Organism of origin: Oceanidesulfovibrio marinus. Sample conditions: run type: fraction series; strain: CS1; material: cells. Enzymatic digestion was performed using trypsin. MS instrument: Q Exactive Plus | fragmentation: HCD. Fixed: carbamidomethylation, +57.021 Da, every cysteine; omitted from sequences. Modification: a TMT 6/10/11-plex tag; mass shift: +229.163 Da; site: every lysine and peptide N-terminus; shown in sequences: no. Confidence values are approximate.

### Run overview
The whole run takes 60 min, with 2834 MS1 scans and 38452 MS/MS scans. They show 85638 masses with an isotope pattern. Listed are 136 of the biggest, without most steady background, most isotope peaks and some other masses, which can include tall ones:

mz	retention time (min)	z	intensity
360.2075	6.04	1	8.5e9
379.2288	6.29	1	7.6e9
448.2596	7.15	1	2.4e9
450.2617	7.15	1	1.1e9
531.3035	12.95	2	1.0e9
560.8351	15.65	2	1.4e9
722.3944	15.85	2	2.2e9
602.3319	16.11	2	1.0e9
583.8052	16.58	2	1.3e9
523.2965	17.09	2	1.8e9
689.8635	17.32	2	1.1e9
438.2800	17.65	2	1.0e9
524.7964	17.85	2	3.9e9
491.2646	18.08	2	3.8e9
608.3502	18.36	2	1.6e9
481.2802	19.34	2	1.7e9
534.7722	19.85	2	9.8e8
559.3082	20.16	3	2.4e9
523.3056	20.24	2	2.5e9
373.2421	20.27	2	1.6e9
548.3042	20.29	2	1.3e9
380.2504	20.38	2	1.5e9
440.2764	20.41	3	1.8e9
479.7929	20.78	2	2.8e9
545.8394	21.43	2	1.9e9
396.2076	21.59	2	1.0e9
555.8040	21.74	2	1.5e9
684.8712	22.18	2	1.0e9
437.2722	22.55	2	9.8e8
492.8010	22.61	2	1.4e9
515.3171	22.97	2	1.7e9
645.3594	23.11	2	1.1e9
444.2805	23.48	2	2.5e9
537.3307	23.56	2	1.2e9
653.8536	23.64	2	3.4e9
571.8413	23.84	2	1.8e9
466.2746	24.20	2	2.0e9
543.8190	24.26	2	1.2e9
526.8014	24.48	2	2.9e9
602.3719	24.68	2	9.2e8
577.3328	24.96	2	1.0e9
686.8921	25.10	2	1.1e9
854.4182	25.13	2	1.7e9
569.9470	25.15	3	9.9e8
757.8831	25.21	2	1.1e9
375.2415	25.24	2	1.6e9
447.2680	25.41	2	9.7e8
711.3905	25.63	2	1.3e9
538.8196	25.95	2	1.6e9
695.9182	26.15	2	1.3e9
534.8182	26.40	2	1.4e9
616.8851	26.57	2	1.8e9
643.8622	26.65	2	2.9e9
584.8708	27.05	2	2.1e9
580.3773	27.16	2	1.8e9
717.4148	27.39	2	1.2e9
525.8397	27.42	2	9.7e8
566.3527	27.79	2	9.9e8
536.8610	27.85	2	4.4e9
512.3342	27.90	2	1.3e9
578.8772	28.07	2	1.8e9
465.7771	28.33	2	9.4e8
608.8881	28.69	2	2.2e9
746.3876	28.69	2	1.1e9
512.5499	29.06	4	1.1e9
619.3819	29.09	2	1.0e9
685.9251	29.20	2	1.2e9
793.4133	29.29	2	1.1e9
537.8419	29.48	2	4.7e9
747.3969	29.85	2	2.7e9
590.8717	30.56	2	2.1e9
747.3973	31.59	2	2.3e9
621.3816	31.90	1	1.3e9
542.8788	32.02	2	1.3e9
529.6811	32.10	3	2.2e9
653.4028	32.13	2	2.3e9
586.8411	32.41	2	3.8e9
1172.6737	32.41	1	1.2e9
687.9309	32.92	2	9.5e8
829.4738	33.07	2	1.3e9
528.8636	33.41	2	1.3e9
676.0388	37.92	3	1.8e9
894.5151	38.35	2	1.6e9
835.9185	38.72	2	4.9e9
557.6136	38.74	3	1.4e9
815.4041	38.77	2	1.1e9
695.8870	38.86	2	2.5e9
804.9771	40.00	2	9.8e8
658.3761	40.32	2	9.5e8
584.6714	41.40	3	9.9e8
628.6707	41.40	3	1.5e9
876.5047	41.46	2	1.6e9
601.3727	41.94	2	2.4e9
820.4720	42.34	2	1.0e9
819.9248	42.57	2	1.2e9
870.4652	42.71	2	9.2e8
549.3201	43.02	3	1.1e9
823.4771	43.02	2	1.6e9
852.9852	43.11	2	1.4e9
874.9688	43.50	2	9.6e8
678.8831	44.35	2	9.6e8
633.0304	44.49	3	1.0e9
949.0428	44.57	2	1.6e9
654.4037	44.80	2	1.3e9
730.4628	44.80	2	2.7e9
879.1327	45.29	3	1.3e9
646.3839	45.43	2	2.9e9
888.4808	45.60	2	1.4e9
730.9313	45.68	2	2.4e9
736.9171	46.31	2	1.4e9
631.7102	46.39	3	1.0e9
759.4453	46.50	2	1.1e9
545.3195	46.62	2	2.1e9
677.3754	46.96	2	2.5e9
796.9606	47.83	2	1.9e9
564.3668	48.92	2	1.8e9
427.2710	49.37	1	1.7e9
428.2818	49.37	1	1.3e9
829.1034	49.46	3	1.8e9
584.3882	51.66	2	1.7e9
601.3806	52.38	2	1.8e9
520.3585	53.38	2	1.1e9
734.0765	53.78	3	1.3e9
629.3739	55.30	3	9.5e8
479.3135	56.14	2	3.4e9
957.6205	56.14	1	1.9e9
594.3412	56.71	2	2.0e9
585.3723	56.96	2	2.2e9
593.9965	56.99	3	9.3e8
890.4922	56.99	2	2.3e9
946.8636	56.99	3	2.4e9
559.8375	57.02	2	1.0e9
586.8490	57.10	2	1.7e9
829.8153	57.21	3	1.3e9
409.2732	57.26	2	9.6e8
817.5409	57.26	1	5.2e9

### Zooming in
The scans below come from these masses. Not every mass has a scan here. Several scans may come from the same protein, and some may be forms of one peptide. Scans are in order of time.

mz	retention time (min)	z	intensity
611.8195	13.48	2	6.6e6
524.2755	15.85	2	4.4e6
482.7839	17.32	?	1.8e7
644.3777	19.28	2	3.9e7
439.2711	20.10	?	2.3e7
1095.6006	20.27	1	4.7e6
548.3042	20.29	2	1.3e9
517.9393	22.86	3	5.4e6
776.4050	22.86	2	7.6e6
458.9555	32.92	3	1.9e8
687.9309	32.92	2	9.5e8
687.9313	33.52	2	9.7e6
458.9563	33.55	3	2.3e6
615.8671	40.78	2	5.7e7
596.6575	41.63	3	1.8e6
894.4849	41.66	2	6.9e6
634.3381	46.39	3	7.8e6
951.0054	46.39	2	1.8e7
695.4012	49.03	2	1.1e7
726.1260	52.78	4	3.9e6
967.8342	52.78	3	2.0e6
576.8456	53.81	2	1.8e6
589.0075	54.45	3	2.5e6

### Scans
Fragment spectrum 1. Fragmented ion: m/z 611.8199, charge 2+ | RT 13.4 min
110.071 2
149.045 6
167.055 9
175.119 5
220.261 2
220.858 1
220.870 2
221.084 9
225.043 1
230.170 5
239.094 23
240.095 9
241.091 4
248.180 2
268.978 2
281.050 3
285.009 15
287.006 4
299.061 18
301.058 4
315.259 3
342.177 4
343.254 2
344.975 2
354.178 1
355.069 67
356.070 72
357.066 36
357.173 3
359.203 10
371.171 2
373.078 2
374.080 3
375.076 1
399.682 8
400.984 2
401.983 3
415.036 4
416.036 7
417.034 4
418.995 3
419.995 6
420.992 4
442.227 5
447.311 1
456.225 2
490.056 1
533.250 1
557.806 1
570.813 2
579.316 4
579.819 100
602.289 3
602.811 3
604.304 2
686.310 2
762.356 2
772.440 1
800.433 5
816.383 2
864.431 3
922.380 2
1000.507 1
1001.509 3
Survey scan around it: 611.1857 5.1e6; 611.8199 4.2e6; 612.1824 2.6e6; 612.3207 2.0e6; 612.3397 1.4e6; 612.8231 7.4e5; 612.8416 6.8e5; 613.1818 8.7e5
Fragment ions: y1 175.12; y3 359.20; b1 343.25; b6 864.43; y3-NH3 342.18; y8-CH4SO 816.38; b6-CH4SO 800.43; a1 315.26; p-CH4SO 2+ 579.82; p-H2O 2+ 602.81; whole tag 230.17
Best hit: LSTM(+15.99)GEPSR 90%
Protein: Tetratricopeptide repeat protein (E8L03_04855, A0ABX6NCG9)

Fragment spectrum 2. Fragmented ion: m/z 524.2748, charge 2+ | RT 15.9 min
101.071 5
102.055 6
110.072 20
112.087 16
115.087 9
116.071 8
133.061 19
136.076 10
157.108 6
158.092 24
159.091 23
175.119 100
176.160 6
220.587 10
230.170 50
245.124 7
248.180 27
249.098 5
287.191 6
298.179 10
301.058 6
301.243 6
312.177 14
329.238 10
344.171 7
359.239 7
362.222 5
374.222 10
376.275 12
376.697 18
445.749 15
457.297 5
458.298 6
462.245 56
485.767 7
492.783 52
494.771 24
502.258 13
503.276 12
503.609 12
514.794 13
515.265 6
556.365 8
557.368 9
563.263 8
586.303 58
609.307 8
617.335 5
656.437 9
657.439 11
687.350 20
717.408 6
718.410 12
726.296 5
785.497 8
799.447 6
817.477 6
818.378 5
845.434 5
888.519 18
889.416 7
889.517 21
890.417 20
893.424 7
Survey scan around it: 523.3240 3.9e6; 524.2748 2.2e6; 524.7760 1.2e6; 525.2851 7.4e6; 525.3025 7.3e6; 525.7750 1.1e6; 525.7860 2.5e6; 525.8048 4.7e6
Fragment ions: y1 175.12; y3 462.25; b1 287.19; b2 374.22; b4 586.30; b5 687.35; y1-H2O 157.11; y1-NH3 158.09; y2-NH3 344.17; p-H2O 2+ 515.27; R-NH3 immonium 112.09; W immonium 159.09; whole tag 230.17
Best hit: GSPDTWR 95%
Protein: Catalase (E8L03_01040, A0ABX6NAH3)

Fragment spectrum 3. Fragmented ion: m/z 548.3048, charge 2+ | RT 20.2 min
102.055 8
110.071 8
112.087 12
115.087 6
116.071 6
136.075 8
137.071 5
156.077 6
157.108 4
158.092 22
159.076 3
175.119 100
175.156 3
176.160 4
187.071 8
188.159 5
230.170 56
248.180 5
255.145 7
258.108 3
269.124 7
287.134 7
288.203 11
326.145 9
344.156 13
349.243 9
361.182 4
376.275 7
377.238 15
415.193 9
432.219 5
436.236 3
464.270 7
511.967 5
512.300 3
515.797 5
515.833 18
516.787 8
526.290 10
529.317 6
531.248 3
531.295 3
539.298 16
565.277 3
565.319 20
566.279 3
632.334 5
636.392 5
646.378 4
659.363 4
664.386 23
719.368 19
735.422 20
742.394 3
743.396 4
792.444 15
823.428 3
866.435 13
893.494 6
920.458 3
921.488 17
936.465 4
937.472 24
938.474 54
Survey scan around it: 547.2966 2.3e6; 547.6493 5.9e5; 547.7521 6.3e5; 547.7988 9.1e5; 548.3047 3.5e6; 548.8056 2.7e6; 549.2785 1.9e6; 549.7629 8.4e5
Fragment ions: y1 175.12; y3 361.18; y4 432.22; y6 632.33; y7 719.37; b1 377.24; b2 464.27; b3 565.32; b4 664.39; b5 735.42; b6 792.44; b7 921.49; y1-H2O 157.11; y1-NH3 158.09; y2-NH3 287.13; y3-NH3 344.16; y4-NH3 415.19; b4-H2O 646.38; a1 349.24; a4 636.39; a7 893.49; p-H2O 2+ 539.30; internal-GE-CO 159.08; internal-GE 187.07; internal-AGE 258.11; E immonium 102.06; R-NH3 immonium 112.09; whole tag 230.17
Best hit: FSTVAGER 99%
Protein: Catalase (E8L03_01040, A0ABX6NAH3)

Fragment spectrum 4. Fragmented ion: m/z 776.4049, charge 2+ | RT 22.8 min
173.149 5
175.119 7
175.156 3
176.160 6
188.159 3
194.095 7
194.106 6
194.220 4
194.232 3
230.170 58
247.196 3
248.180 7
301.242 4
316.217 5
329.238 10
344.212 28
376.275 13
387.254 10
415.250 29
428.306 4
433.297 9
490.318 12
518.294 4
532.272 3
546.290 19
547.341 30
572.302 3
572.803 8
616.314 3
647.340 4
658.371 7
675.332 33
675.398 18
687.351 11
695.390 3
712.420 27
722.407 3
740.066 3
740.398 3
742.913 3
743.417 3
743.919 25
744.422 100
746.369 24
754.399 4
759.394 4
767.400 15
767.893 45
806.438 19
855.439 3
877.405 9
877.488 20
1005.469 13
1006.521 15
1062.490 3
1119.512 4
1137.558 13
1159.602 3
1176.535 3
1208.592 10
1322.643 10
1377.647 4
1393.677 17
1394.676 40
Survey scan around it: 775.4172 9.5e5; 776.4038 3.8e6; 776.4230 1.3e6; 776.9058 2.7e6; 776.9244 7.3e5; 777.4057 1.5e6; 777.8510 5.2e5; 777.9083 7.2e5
Fragment ions: y1 376.28; y2 433.30; y3 490.32; y4 547.34; y5 675.40; y6 806.44; y8 1006.52; y9 1137.56; y10 1208.59; b1 344.21; b2 415.25; b3 546.29; b4 675.33; b5 746.37; b6 877.41; b7 1005.47; b8 1062.49; b9 1119.51; b10 1176.54; y5-NH3 658.37; a1 316.22; a2 387.25; a3 518.29; a4 647.34; p-H2O 2+ 767.40; p-NH3 2+ 767.89; whole tag 230.17
Best hit: NAMEAMQGGGK 99%
Protein: histidine kinase (DQK91_03305, A0A6P1ZMQ7)

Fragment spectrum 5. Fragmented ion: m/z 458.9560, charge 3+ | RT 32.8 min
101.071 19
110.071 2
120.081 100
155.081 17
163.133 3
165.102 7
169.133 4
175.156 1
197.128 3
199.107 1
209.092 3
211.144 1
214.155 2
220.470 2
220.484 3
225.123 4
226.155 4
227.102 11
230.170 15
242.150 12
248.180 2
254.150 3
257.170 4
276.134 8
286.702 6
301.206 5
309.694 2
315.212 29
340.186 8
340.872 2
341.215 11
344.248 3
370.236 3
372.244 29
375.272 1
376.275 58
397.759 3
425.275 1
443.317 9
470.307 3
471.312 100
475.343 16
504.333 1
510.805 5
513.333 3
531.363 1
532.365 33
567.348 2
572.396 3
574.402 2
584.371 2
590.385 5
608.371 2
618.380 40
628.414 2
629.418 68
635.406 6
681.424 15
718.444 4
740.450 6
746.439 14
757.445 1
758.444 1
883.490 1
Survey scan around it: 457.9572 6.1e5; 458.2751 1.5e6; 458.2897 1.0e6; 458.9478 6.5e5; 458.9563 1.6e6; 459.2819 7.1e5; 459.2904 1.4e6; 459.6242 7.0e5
Fragment ions: y1 376.28; y2 475.34; y3 532.37; y4 629.42; y4 2+ 315.21; b1 301.21; b2 372.24; b3 471.31; b4 618.38; b5 746.44; y5-NH3 740.45; b7-NH3 883.49; a2 344.25; a3 443.32; a4 590.39; a5 718.44; internal-PG 155.08; internal-PGV 254.15; internal-FQ 276.13; Q immonium 101.07; F immonium 120.08; whole tag 230.17
Best hit: AAVFQPGVK 99%
Protein: Catalase (E8L03_01040, A0ABX6NAH3)

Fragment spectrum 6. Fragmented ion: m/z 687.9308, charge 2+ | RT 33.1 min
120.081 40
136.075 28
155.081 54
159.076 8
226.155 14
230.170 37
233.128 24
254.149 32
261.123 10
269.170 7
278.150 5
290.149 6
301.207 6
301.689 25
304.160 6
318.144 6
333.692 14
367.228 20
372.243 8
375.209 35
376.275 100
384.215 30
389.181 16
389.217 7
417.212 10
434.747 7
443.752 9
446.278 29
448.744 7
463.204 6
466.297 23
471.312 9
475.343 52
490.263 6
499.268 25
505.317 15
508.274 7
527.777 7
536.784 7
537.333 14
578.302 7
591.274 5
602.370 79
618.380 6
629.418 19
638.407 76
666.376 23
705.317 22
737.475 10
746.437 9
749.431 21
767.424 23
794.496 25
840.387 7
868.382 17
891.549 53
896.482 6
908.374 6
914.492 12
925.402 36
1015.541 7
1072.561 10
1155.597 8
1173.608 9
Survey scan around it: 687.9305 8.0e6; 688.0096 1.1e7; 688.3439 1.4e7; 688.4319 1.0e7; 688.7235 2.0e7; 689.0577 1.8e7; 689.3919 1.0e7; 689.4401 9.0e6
The same neutral mass as scan 5, in a different charge state and at about the same time. Shared peaks include scan 5's b1, b2, b3, b4, b5, y1, y2 and y4.
Fragment ions: y1 376.28; y2 475.34; y4 629.42; b1 301.21; b2 372.24; b3 471.31; b4 618.38; b5 746.44; F immonium 120.08; whole tag 230.17
Best hit: AAVFQPGVK 99%
Protein: Catalase (E8L03_01040, A0ABX6NAH3)

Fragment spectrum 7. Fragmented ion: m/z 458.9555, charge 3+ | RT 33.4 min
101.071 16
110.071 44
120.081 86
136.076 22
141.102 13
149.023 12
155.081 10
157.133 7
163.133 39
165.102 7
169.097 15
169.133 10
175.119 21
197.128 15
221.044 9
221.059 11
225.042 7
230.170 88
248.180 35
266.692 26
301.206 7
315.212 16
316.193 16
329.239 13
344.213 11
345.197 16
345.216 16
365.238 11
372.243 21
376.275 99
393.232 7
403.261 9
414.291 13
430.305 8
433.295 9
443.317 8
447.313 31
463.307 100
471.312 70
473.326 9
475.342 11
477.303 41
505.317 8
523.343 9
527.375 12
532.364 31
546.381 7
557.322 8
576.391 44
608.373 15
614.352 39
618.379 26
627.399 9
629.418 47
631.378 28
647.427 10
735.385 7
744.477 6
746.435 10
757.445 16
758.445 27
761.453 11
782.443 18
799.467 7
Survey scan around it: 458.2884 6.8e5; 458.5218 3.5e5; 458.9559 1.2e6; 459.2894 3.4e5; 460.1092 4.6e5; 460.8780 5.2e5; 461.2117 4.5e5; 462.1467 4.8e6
Same precursor as scan 5. Recurring here: scan 5's b3, b4, b5, y1, y2, y3, y4 and y4 2+.
Fragment ions: y1 376.28; y2 475.34; y3 532.36; y4 629.42; y4 2+ 315.21; b1 301.21; b2 372.24; b3 471.31; b4 618.38; b5 746.44; a3 443.32; Q immonium 101.07; F immonium 120.08; whole tag 230.17
Best hit: AAVFQPGVK 99%
Protein: Catalase (E8L03_01040, A0ABX6NAH3)

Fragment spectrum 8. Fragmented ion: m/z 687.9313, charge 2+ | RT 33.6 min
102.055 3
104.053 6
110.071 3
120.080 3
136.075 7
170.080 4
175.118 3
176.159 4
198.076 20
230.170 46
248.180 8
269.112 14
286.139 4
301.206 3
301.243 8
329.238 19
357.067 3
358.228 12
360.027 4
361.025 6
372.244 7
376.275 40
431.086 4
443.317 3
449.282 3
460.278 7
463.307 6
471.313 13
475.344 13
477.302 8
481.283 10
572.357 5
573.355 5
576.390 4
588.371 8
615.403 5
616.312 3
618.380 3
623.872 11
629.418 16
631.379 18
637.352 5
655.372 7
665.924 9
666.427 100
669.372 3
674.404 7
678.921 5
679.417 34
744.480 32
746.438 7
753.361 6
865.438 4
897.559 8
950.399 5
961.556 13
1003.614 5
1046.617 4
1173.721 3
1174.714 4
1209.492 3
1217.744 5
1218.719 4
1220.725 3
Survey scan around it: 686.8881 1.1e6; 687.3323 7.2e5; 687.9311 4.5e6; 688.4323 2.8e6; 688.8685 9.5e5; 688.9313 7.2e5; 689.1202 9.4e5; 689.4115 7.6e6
Same precursor as scan 6. The peaks in common include scan 6's b1, b2, b3, b4, b5, y1, y2 and y4.
Fragment ions: y1 376.28; y2 475.34; y4 629.42; y7 1003.61; b1 301.21; b2 372.24; b3 471.31; b4 618.38; b5 746.44; a3 443.32; p-H2O 2+ 678.92; p-NH3 2+ 679.42; F immonium 120.08; whole tag 230.17
Best hit: AAVFQPGVK 99%
Protein: Catalase (E8L03_01040, A0ABX6NAH3)

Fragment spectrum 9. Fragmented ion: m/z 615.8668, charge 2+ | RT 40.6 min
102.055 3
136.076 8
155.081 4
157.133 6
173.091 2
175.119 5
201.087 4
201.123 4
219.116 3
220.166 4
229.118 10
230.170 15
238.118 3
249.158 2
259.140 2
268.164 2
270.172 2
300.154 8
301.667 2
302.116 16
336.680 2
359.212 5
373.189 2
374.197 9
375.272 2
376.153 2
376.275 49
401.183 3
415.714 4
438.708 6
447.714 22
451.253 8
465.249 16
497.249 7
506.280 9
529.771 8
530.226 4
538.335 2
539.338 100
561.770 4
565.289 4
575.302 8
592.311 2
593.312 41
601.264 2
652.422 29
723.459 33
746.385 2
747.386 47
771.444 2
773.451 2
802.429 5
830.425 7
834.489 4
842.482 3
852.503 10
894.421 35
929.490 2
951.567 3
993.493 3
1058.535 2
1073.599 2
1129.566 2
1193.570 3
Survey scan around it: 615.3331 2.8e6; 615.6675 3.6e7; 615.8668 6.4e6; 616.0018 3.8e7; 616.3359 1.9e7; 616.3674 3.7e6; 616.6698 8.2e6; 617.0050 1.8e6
Fragment ions: y1 175.12; y7 773.45; b5 771.44; b6 842.48; y2-NH3 259.14; E immonium 102.06; whole tag 230.17
Best hit: LDEALALTR 90%
Protein: Tetratricopeptide repeat protein (E8L03_04855, A0ABX6NCG9)
Probable co-eluting peptide: EFSPGM(+15.99)VEAIYK, charge 3, m/z 615.67; its peaks: y1 376.28; b2 506.28; y2 539.34; b3 593.31; y3 652.42; y4 723.46; b5 747.39; y5 852.50; b6 894.42; y6 951.57; b7 993.49; b9 1193.57

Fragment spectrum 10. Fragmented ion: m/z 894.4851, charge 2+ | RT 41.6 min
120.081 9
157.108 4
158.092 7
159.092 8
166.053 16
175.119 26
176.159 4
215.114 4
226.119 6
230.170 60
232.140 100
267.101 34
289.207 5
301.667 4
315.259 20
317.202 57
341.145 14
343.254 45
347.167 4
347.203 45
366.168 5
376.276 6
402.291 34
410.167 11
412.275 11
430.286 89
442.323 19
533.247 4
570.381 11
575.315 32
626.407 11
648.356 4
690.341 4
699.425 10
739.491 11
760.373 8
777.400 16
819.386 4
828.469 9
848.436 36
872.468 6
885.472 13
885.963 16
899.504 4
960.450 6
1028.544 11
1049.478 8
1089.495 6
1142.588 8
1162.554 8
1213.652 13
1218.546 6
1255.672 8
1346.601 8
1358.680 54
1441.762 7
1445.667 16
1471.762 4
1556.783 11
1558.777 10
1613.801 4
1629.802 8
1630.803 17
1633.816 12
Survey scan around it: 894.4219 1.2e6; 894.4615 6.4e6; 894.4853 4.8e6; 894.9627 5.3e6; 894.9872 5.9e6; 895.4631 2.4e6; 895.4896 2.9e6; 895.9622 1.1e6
Fragment ions: y1 175.12; y3 347.20; y5 575.32; y6 690.34; y7 819.39; y9 1049.48; y10 1162.55; y12 1358.68; y13 1471.76; b1 317.20; b2 430.29; b4 626.41; b5 739.49; b9 1213.65; b11 1441.76; y1-H2O 157.11; y1-NH3 158.09; b2-H2O 412.28; a1 289.21; a2 402.29; p-H2O 2+ 885.47; p-NH3 2+ 885.96; whole tag 230.17
Best hit: SIPVLTEEDLDTAR 99%
Protein: GntR family transcriptional regulator (DQK91_08835, A0A6P1ZLN7)

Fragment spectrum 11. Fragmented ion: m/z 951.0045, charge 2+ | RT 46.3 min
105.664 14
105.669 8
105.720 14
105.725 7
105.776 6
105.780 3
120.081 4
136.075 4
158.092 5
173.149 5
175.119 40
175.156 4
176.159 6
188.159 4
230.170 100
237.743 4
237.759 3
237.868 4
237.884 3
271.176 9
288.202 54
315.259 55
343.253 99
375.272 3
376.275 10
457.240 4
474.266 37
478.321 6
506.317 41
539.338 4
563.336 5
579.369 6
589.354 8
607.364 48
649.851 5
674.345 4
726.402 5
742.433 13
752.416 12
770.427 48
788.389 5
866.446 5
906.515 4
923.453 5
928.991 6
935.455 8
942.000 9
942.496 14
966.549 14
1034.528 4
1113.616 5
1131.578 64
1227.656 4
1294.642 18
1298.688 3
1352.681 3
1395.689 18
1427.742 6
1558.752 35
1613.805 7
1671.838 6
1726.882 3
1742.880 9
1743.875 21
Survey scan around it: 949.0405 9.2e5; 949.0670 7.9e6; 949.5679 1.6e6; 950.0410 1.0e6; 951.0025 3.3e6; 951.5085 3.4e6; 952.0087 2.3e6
Fragment ions: y1 175.12; y2 288.20; y4 474.27; y6 674.35; y7 788.39; y8 935.46; y9 1034.53; y10 1131.58; y11 1294.64; y12 1395.69; y13 1558.75; b1 343.25; b2 506.32; b3 607.36; b4 770.43; b6 966.55; b7 1113.62; b8 1227.66; b9 1298.69; b10 1427.74; b12 1613.81; b13 1726.88; y1-NH3 158.09; y2-NH3 271.18; y4-NH3 457.24; b3-H2O 589.35; b4-H2O 752.42; a1 315.26; a2 478.32; a3 579.37; a4 742.43; p-H2O 2+ 942.00; p-NH3 2+ 942.50; F immonium 120.08; Y immonium 136.08; whole tag 230.17
Best hit: IYTYPVFNAEGEIR 99%
Protein: histidine kinase (DQK91_03305, A0A6P1ZMQ7)

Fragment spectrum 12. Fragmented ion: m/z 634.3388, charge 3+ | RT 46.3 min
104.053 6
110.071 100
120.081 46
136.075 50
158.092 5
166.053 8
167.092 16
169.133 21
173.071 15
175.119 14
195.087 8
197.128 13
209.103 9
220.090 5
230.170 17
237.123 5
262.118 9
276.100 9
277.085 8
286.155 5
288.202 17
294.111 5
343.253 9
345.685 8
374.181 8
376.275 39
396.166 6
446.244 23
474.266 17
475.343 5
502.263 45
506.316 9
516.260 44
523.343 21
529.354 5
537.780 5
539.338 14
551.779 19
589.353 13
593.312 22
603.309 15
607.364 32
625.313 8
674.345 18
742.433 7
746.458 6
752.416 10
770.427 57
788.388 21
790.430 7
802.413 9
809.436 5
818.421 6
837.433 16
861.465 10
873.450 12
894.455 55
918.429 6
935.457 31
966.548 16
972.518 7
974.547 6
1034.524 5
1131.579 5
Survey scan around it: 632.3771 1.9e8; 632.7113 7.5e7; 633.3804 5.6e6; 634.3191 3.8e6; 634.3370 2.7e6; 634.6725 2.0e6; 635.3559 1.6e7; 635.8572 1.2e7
The same neutral mass as scan 11, at another charge and at about the same time. Shared peaks include that scan's y1, y2, y4, y6, y7, y8, y9 and y10.
Fragment ions: y1 175.12; y2 288.20; y4 474.27; y5 603.31; y6 674.35; y7 788.39; y8 935.46; y9 1034.52; y10 1131.58; b1 343.25; b2 506.32; b3 607.36; b4 770.43; b6 966.55; y1-NH3 158.09; y8-NH3 918.43; b3-H2O 589.35; b4-H2O 752.42; a4 742.43; F immonium 120.08; Y immonium 136.08; whole tag 230.17
Best hit: IYTYPVFNAEGEIR 99%
Protein: histidine kinase (DQK91_03305, A0A6P1ZMQ7)

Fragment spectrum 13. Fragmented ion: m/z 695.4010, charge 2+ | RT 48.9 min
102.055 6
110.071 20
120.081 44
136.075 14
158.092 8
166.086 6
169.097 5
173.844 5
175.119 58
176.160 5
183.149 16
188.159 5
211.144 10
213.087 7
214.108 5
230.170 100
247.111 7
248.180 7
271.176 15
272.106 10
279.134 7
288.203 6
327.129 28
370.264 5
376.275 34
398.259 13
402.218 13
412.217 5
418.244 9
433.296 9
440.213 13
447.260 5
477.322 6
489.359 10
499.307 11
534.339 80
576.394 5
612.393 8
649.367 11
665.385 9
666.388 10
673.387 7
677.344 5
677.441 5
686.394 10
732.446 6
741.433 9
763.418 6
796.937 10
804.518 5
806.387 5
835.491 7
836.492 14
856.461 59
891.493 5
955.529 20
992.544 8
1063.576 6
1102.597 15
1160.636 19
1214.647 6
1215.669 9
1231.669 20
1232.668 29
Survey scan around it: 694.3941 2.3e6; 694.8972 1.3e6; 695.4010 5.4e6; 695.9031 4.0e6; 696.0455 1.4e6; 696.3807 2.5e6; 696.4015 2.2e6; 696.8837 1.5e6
Fragment ions: y1 175.12; y2 288.20; y4 534.34; y5 649.37; y7 891.49; y8 992.54; y9 1063.58; b2 398.26; b3 499.31; b4 612.39; b5 741.43; b6 856.46; b7 955.53; b8 1102.60; b9 1215.67; y1-NH3 158.09; y2-NH3 271.18; y3-NH3 418.24; a2 370.26; p-H2O 2+ 686.39; E immonium 102.06; F immonium 120.08; whole tag 230.17
Best hit: PATLEDVFLR 99%
Protein: ABC transporter ATP-binding protein (E8L03_05190, A0ABX6NCN6)

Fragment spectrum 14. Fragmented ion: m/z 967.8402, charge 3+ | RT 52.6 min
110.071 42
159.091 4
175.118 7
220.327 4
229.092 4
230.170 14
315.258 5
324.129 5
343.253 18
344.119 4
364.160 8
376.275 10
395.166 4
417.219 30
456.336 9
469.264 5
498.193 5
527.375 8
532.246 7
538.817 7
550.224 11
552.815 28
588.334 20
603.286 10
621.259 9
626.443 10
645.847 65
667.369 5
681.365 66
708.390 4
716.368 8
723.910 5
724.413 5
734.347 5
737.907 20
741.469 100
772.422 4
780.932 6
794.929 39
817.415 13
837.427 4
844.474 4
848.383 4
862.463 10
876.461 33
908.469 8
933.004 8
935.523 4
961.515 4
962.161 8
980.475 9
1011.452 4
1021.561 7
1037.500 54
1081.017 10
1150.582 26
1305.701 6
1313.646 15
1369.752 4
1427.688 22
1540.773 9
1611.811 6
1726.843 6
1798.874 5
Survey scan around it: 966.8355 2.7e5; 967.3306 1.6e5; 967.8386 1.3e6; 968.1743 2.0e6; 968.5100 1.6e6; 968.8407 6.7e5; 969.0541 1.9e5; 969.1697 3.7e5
Fragment ions: y1 175.12; y3 417.22; y4 532.25; y5 603.29; y6 716.37; y7 817.42; y8 980.48; y9 1037.50; y10 1150.58; y11 1313.65; y12 1427.69; y13 1540.77; y14 1611.81; y15 1726.84; y19 2+ 1081.02; b1 343.25; b2 456.34; b3 527.38; b4 626.44; b5 741.47; b8 2+ 552.82; b9 2+ 588.33; b10 2+ 645.85; b11 2+ 681.37; b12 2+ 737.91; b13 2+ 794.93; b14 2+ 876.46; b15 2+ 933.00; b16 2+ 961.52; a1 315.26; p-NH3 3+ 962.16; internal-HAD 324.13; internal-PEH 364.16; internal-HADA 395.17; internal-PEHAD 550.22; internal-PEHADA 621.26; H immonium 110.07; whole tag 230.17
Best hit: IIAVDPEHADALNYIGYTLADQNR 99%
Protein: Tetratricopeptide repeat protein (E8L03_04855, A0ABX6NCG9)

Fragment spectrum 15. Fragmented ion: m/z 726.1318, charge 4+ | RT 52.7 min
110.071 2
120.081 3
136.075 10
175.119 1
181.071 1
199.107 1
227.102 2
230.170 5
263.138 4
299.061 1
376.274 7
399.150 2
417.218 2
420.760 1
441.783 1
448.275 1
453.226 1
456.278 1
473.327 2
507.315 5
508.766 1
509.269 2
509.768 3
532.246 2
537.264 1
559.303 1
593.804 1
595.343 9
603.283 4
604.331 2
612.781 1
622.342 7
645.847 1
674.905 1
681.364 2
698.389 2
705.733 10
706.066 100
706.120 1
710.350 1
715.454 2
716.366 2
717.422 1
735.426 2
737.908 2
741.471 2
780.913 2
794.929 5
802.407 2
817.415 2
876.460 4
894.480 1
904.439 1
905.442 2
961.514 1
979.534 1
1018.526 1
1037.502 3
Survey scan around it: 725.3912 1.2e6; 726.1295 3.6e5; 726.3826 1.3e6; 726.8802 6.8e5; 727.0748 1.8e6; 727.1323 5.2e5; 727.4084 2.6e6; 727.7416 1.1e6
The same neutral mass as scan 14, at another charge and at about the same time. Recurring here: that scan's b16 2+, y1, y3, y4, y5, y6, y7 and y9.
Fragment ions: y1 175.12; y3 417.22; y4 532.25; y5 603.28; y6 716.37; y7 817.42; y9 1037.50; b5 741.47; b10 2+ 645.85; b11 2+ 681.36; b12 2+ 737.91; b13 2+ 794.93; b14 2+ 876.46; b16 2+ 961.51; H immonium 110.07; Y immonium 136.08; whole tag 230.17
Best hit: IIAVDPEHADALNYIGYTLADQNR 99%
Protein: Tetratricopeptide repeat protein (E8L03_04855, A0ABX6NCG9)

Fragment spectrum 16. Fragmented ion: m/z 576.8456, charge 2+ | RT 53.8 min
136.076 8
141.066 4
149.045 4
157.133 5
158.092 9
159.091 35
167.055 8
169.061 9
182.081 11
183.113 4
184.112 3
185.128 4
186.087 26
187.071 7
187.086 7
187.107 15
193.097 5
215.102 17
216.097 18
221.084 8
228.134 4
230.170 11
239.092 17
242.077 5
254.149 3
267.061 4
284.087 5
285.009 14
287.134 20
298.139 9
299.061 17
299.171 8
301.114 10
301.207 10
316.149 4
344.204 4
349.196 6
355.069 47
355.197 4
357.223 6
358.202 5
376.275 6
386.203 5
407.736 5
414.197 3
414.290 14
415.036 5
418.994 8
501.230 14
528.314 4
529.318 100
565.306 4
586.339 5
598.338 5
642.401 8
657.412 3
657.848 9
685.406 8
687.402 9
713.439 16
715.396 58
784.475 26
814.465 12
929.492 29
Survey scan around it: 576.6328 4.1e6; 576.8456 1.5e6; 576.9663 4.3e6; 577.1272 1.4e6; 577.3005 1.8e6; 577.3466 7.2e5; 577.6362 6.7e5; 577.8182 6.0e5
Fragment ions: -
Best hit: unassigned

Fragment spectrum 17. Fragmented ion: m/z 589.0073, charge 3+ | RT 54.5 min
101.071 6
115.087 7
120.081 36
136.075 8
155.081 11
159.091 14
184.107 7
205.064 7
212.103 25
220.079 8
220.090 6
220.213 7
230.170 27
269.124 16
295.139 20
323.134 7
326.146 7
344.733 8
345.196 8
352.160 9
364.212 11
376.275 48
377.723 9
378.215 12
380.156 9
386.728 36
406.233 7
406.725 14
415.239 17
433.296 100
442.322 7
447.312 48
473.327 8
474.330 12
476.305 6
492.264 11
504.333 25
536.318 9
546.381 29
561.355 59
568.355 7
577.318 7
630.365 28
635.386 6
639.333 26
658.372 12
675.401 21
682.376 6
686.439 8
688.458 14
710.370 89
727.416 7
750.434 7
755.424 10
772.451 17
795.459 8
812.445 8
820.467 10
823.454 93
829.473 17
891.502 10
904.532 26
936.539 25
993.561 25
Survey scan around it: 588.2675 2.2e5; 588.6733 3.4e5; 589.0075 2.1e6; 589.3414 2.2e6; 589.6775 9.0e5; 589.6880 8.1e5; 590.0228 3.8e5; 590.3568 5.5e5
Fragment ions: y1 376.28; y2 433.30; y3 504.33; y4 561.36; y5 675.40; y6 772.45; y6 2+ 386.73; y7 829.47; y7 2+ 415.24; b1 345.20; b2 492.26; b3 639.33; b4 710.37; b5 823.45; b6 936.54; b7 993.56; y5-NH3 658.37; y6-NH3 755.42; y6-NH3 2+ 378.22; y7-NH3 812.45; y7-NH3 2+ 406.73; a4 682.38; a5 795.46; internal-GP 155.08; internal-PN-CO 184.11; internal-PN 212.10; internal-GPN 269.12; internal-GPNG 326.15; F immonium 120.08; whole tag 230.17
Best hit: DFFALLGPNGAGK 99%
Protein: ABC transporter ATP-binding protein (E8L03_05190, A0ABX6NCN6)

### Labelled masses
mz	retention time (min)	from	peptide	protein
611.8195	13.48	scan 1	LSTM(+15.99)GEPSR	Tetratricopeptide repeat protein (A0ABX6NCG9)
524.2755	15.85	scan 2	GSPDTWR	Catalase (A0ABX6NAH3)
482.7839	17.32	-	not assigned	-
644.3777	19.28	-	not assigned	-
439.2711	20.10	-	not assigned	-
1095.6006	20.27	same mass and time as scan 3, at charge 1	FSTVAGER	Catalase (A0ABX6NAH3)
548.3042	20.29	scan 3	FSTVAGER	Catalase (A0ABX6NAH3)
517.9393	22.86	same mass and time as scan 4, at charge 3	NAMEAMQGGGK	histidine kinase (A0A6P1ZMQ7)
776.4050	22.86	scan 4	NAMEAMQGGGK	histidine kinase (A0A6P1ZMQ7)
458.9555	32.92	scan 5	AAVFQPGVK	Catalase (A0ABX6NAH3)
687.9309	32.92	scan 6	AAVFQPGVK	Catalase (A0ABX6NAH3)
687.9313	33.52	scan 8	AAVFQPGVK	Catalase (A0ABX6NAH3)
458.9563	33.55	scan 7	AAVFQPGVK	Catalase (A0ABX6NAH3)
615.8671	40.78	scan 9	LDEALALTR	Tetratricopeptide repeat protein (A0ABX6NCG9)
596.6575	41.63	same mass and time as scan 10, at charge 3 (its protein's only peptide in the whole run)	SIPVLTEEDLDTAR	GntR family transcriptional regulator (A0A6P1ZLN7) (rests on one peptide)
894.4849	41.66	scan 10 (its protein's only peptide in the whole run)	SIPVLTEEDLDTAR	GntR family transcriptional regulator (A0A6P1ZLN7) (rests on one peptide)
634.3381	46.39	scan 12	IYTYPVFNAEGEIR	histidine kinase (A0A6P1ZMQ7)
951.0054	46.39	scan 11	IYTYPVFNAEGEIR	histidine kinase (A0A6P1ZMQ7)
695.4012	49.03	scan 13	PATLEDVFLR	ABC transporter ATP-binding protein (A0ABX6NCN6)
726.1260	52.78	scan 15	IIAVDPEHADALNYIGYTLADQNR	Tetratricopeptide repeat protein (A0ABX6NCG9)
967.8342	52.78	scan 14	IIAVDPEHADALNYIGYTLADQNR	Tetratricopeptide repeat protein (A0ABX6NCG9)
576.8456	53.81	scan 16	not assigned	-
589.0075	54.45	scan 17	DFFALLGPNGAGK	ABC transporter ATP-binding protein (A0ABX6NCN6)

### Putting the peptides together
- Scans 1, 9, 14 and 15: 3 peptides of Tetratricopeptide repeat protein (E8L03_04855, A0ABX6NCG9). These scans cover residues 245-253, 402-410 and 446-469 of its 569 residues.
- Scans 2, 3, 5, 6, 7 and 8: 3 peptides of Catalase (E8L03_01040, A0ABX6NAH3). These scans cover residues 78-86 and 93-107 of its 483 residues.
- Scans 4, 11 and 12: 2 peptides of histidine kinase (DQK91_03305, A0A6P1ZMQ7). These scans cover residues 241-254 and 404-414 of its 514 residues.
- Scans 13 and 17: 2 peptides of ABC transporter ATP-binding protein (E8L03_05190, A0ABX6NCN6). These scans cover residues 30-42 and 284-293 of its 301 residues.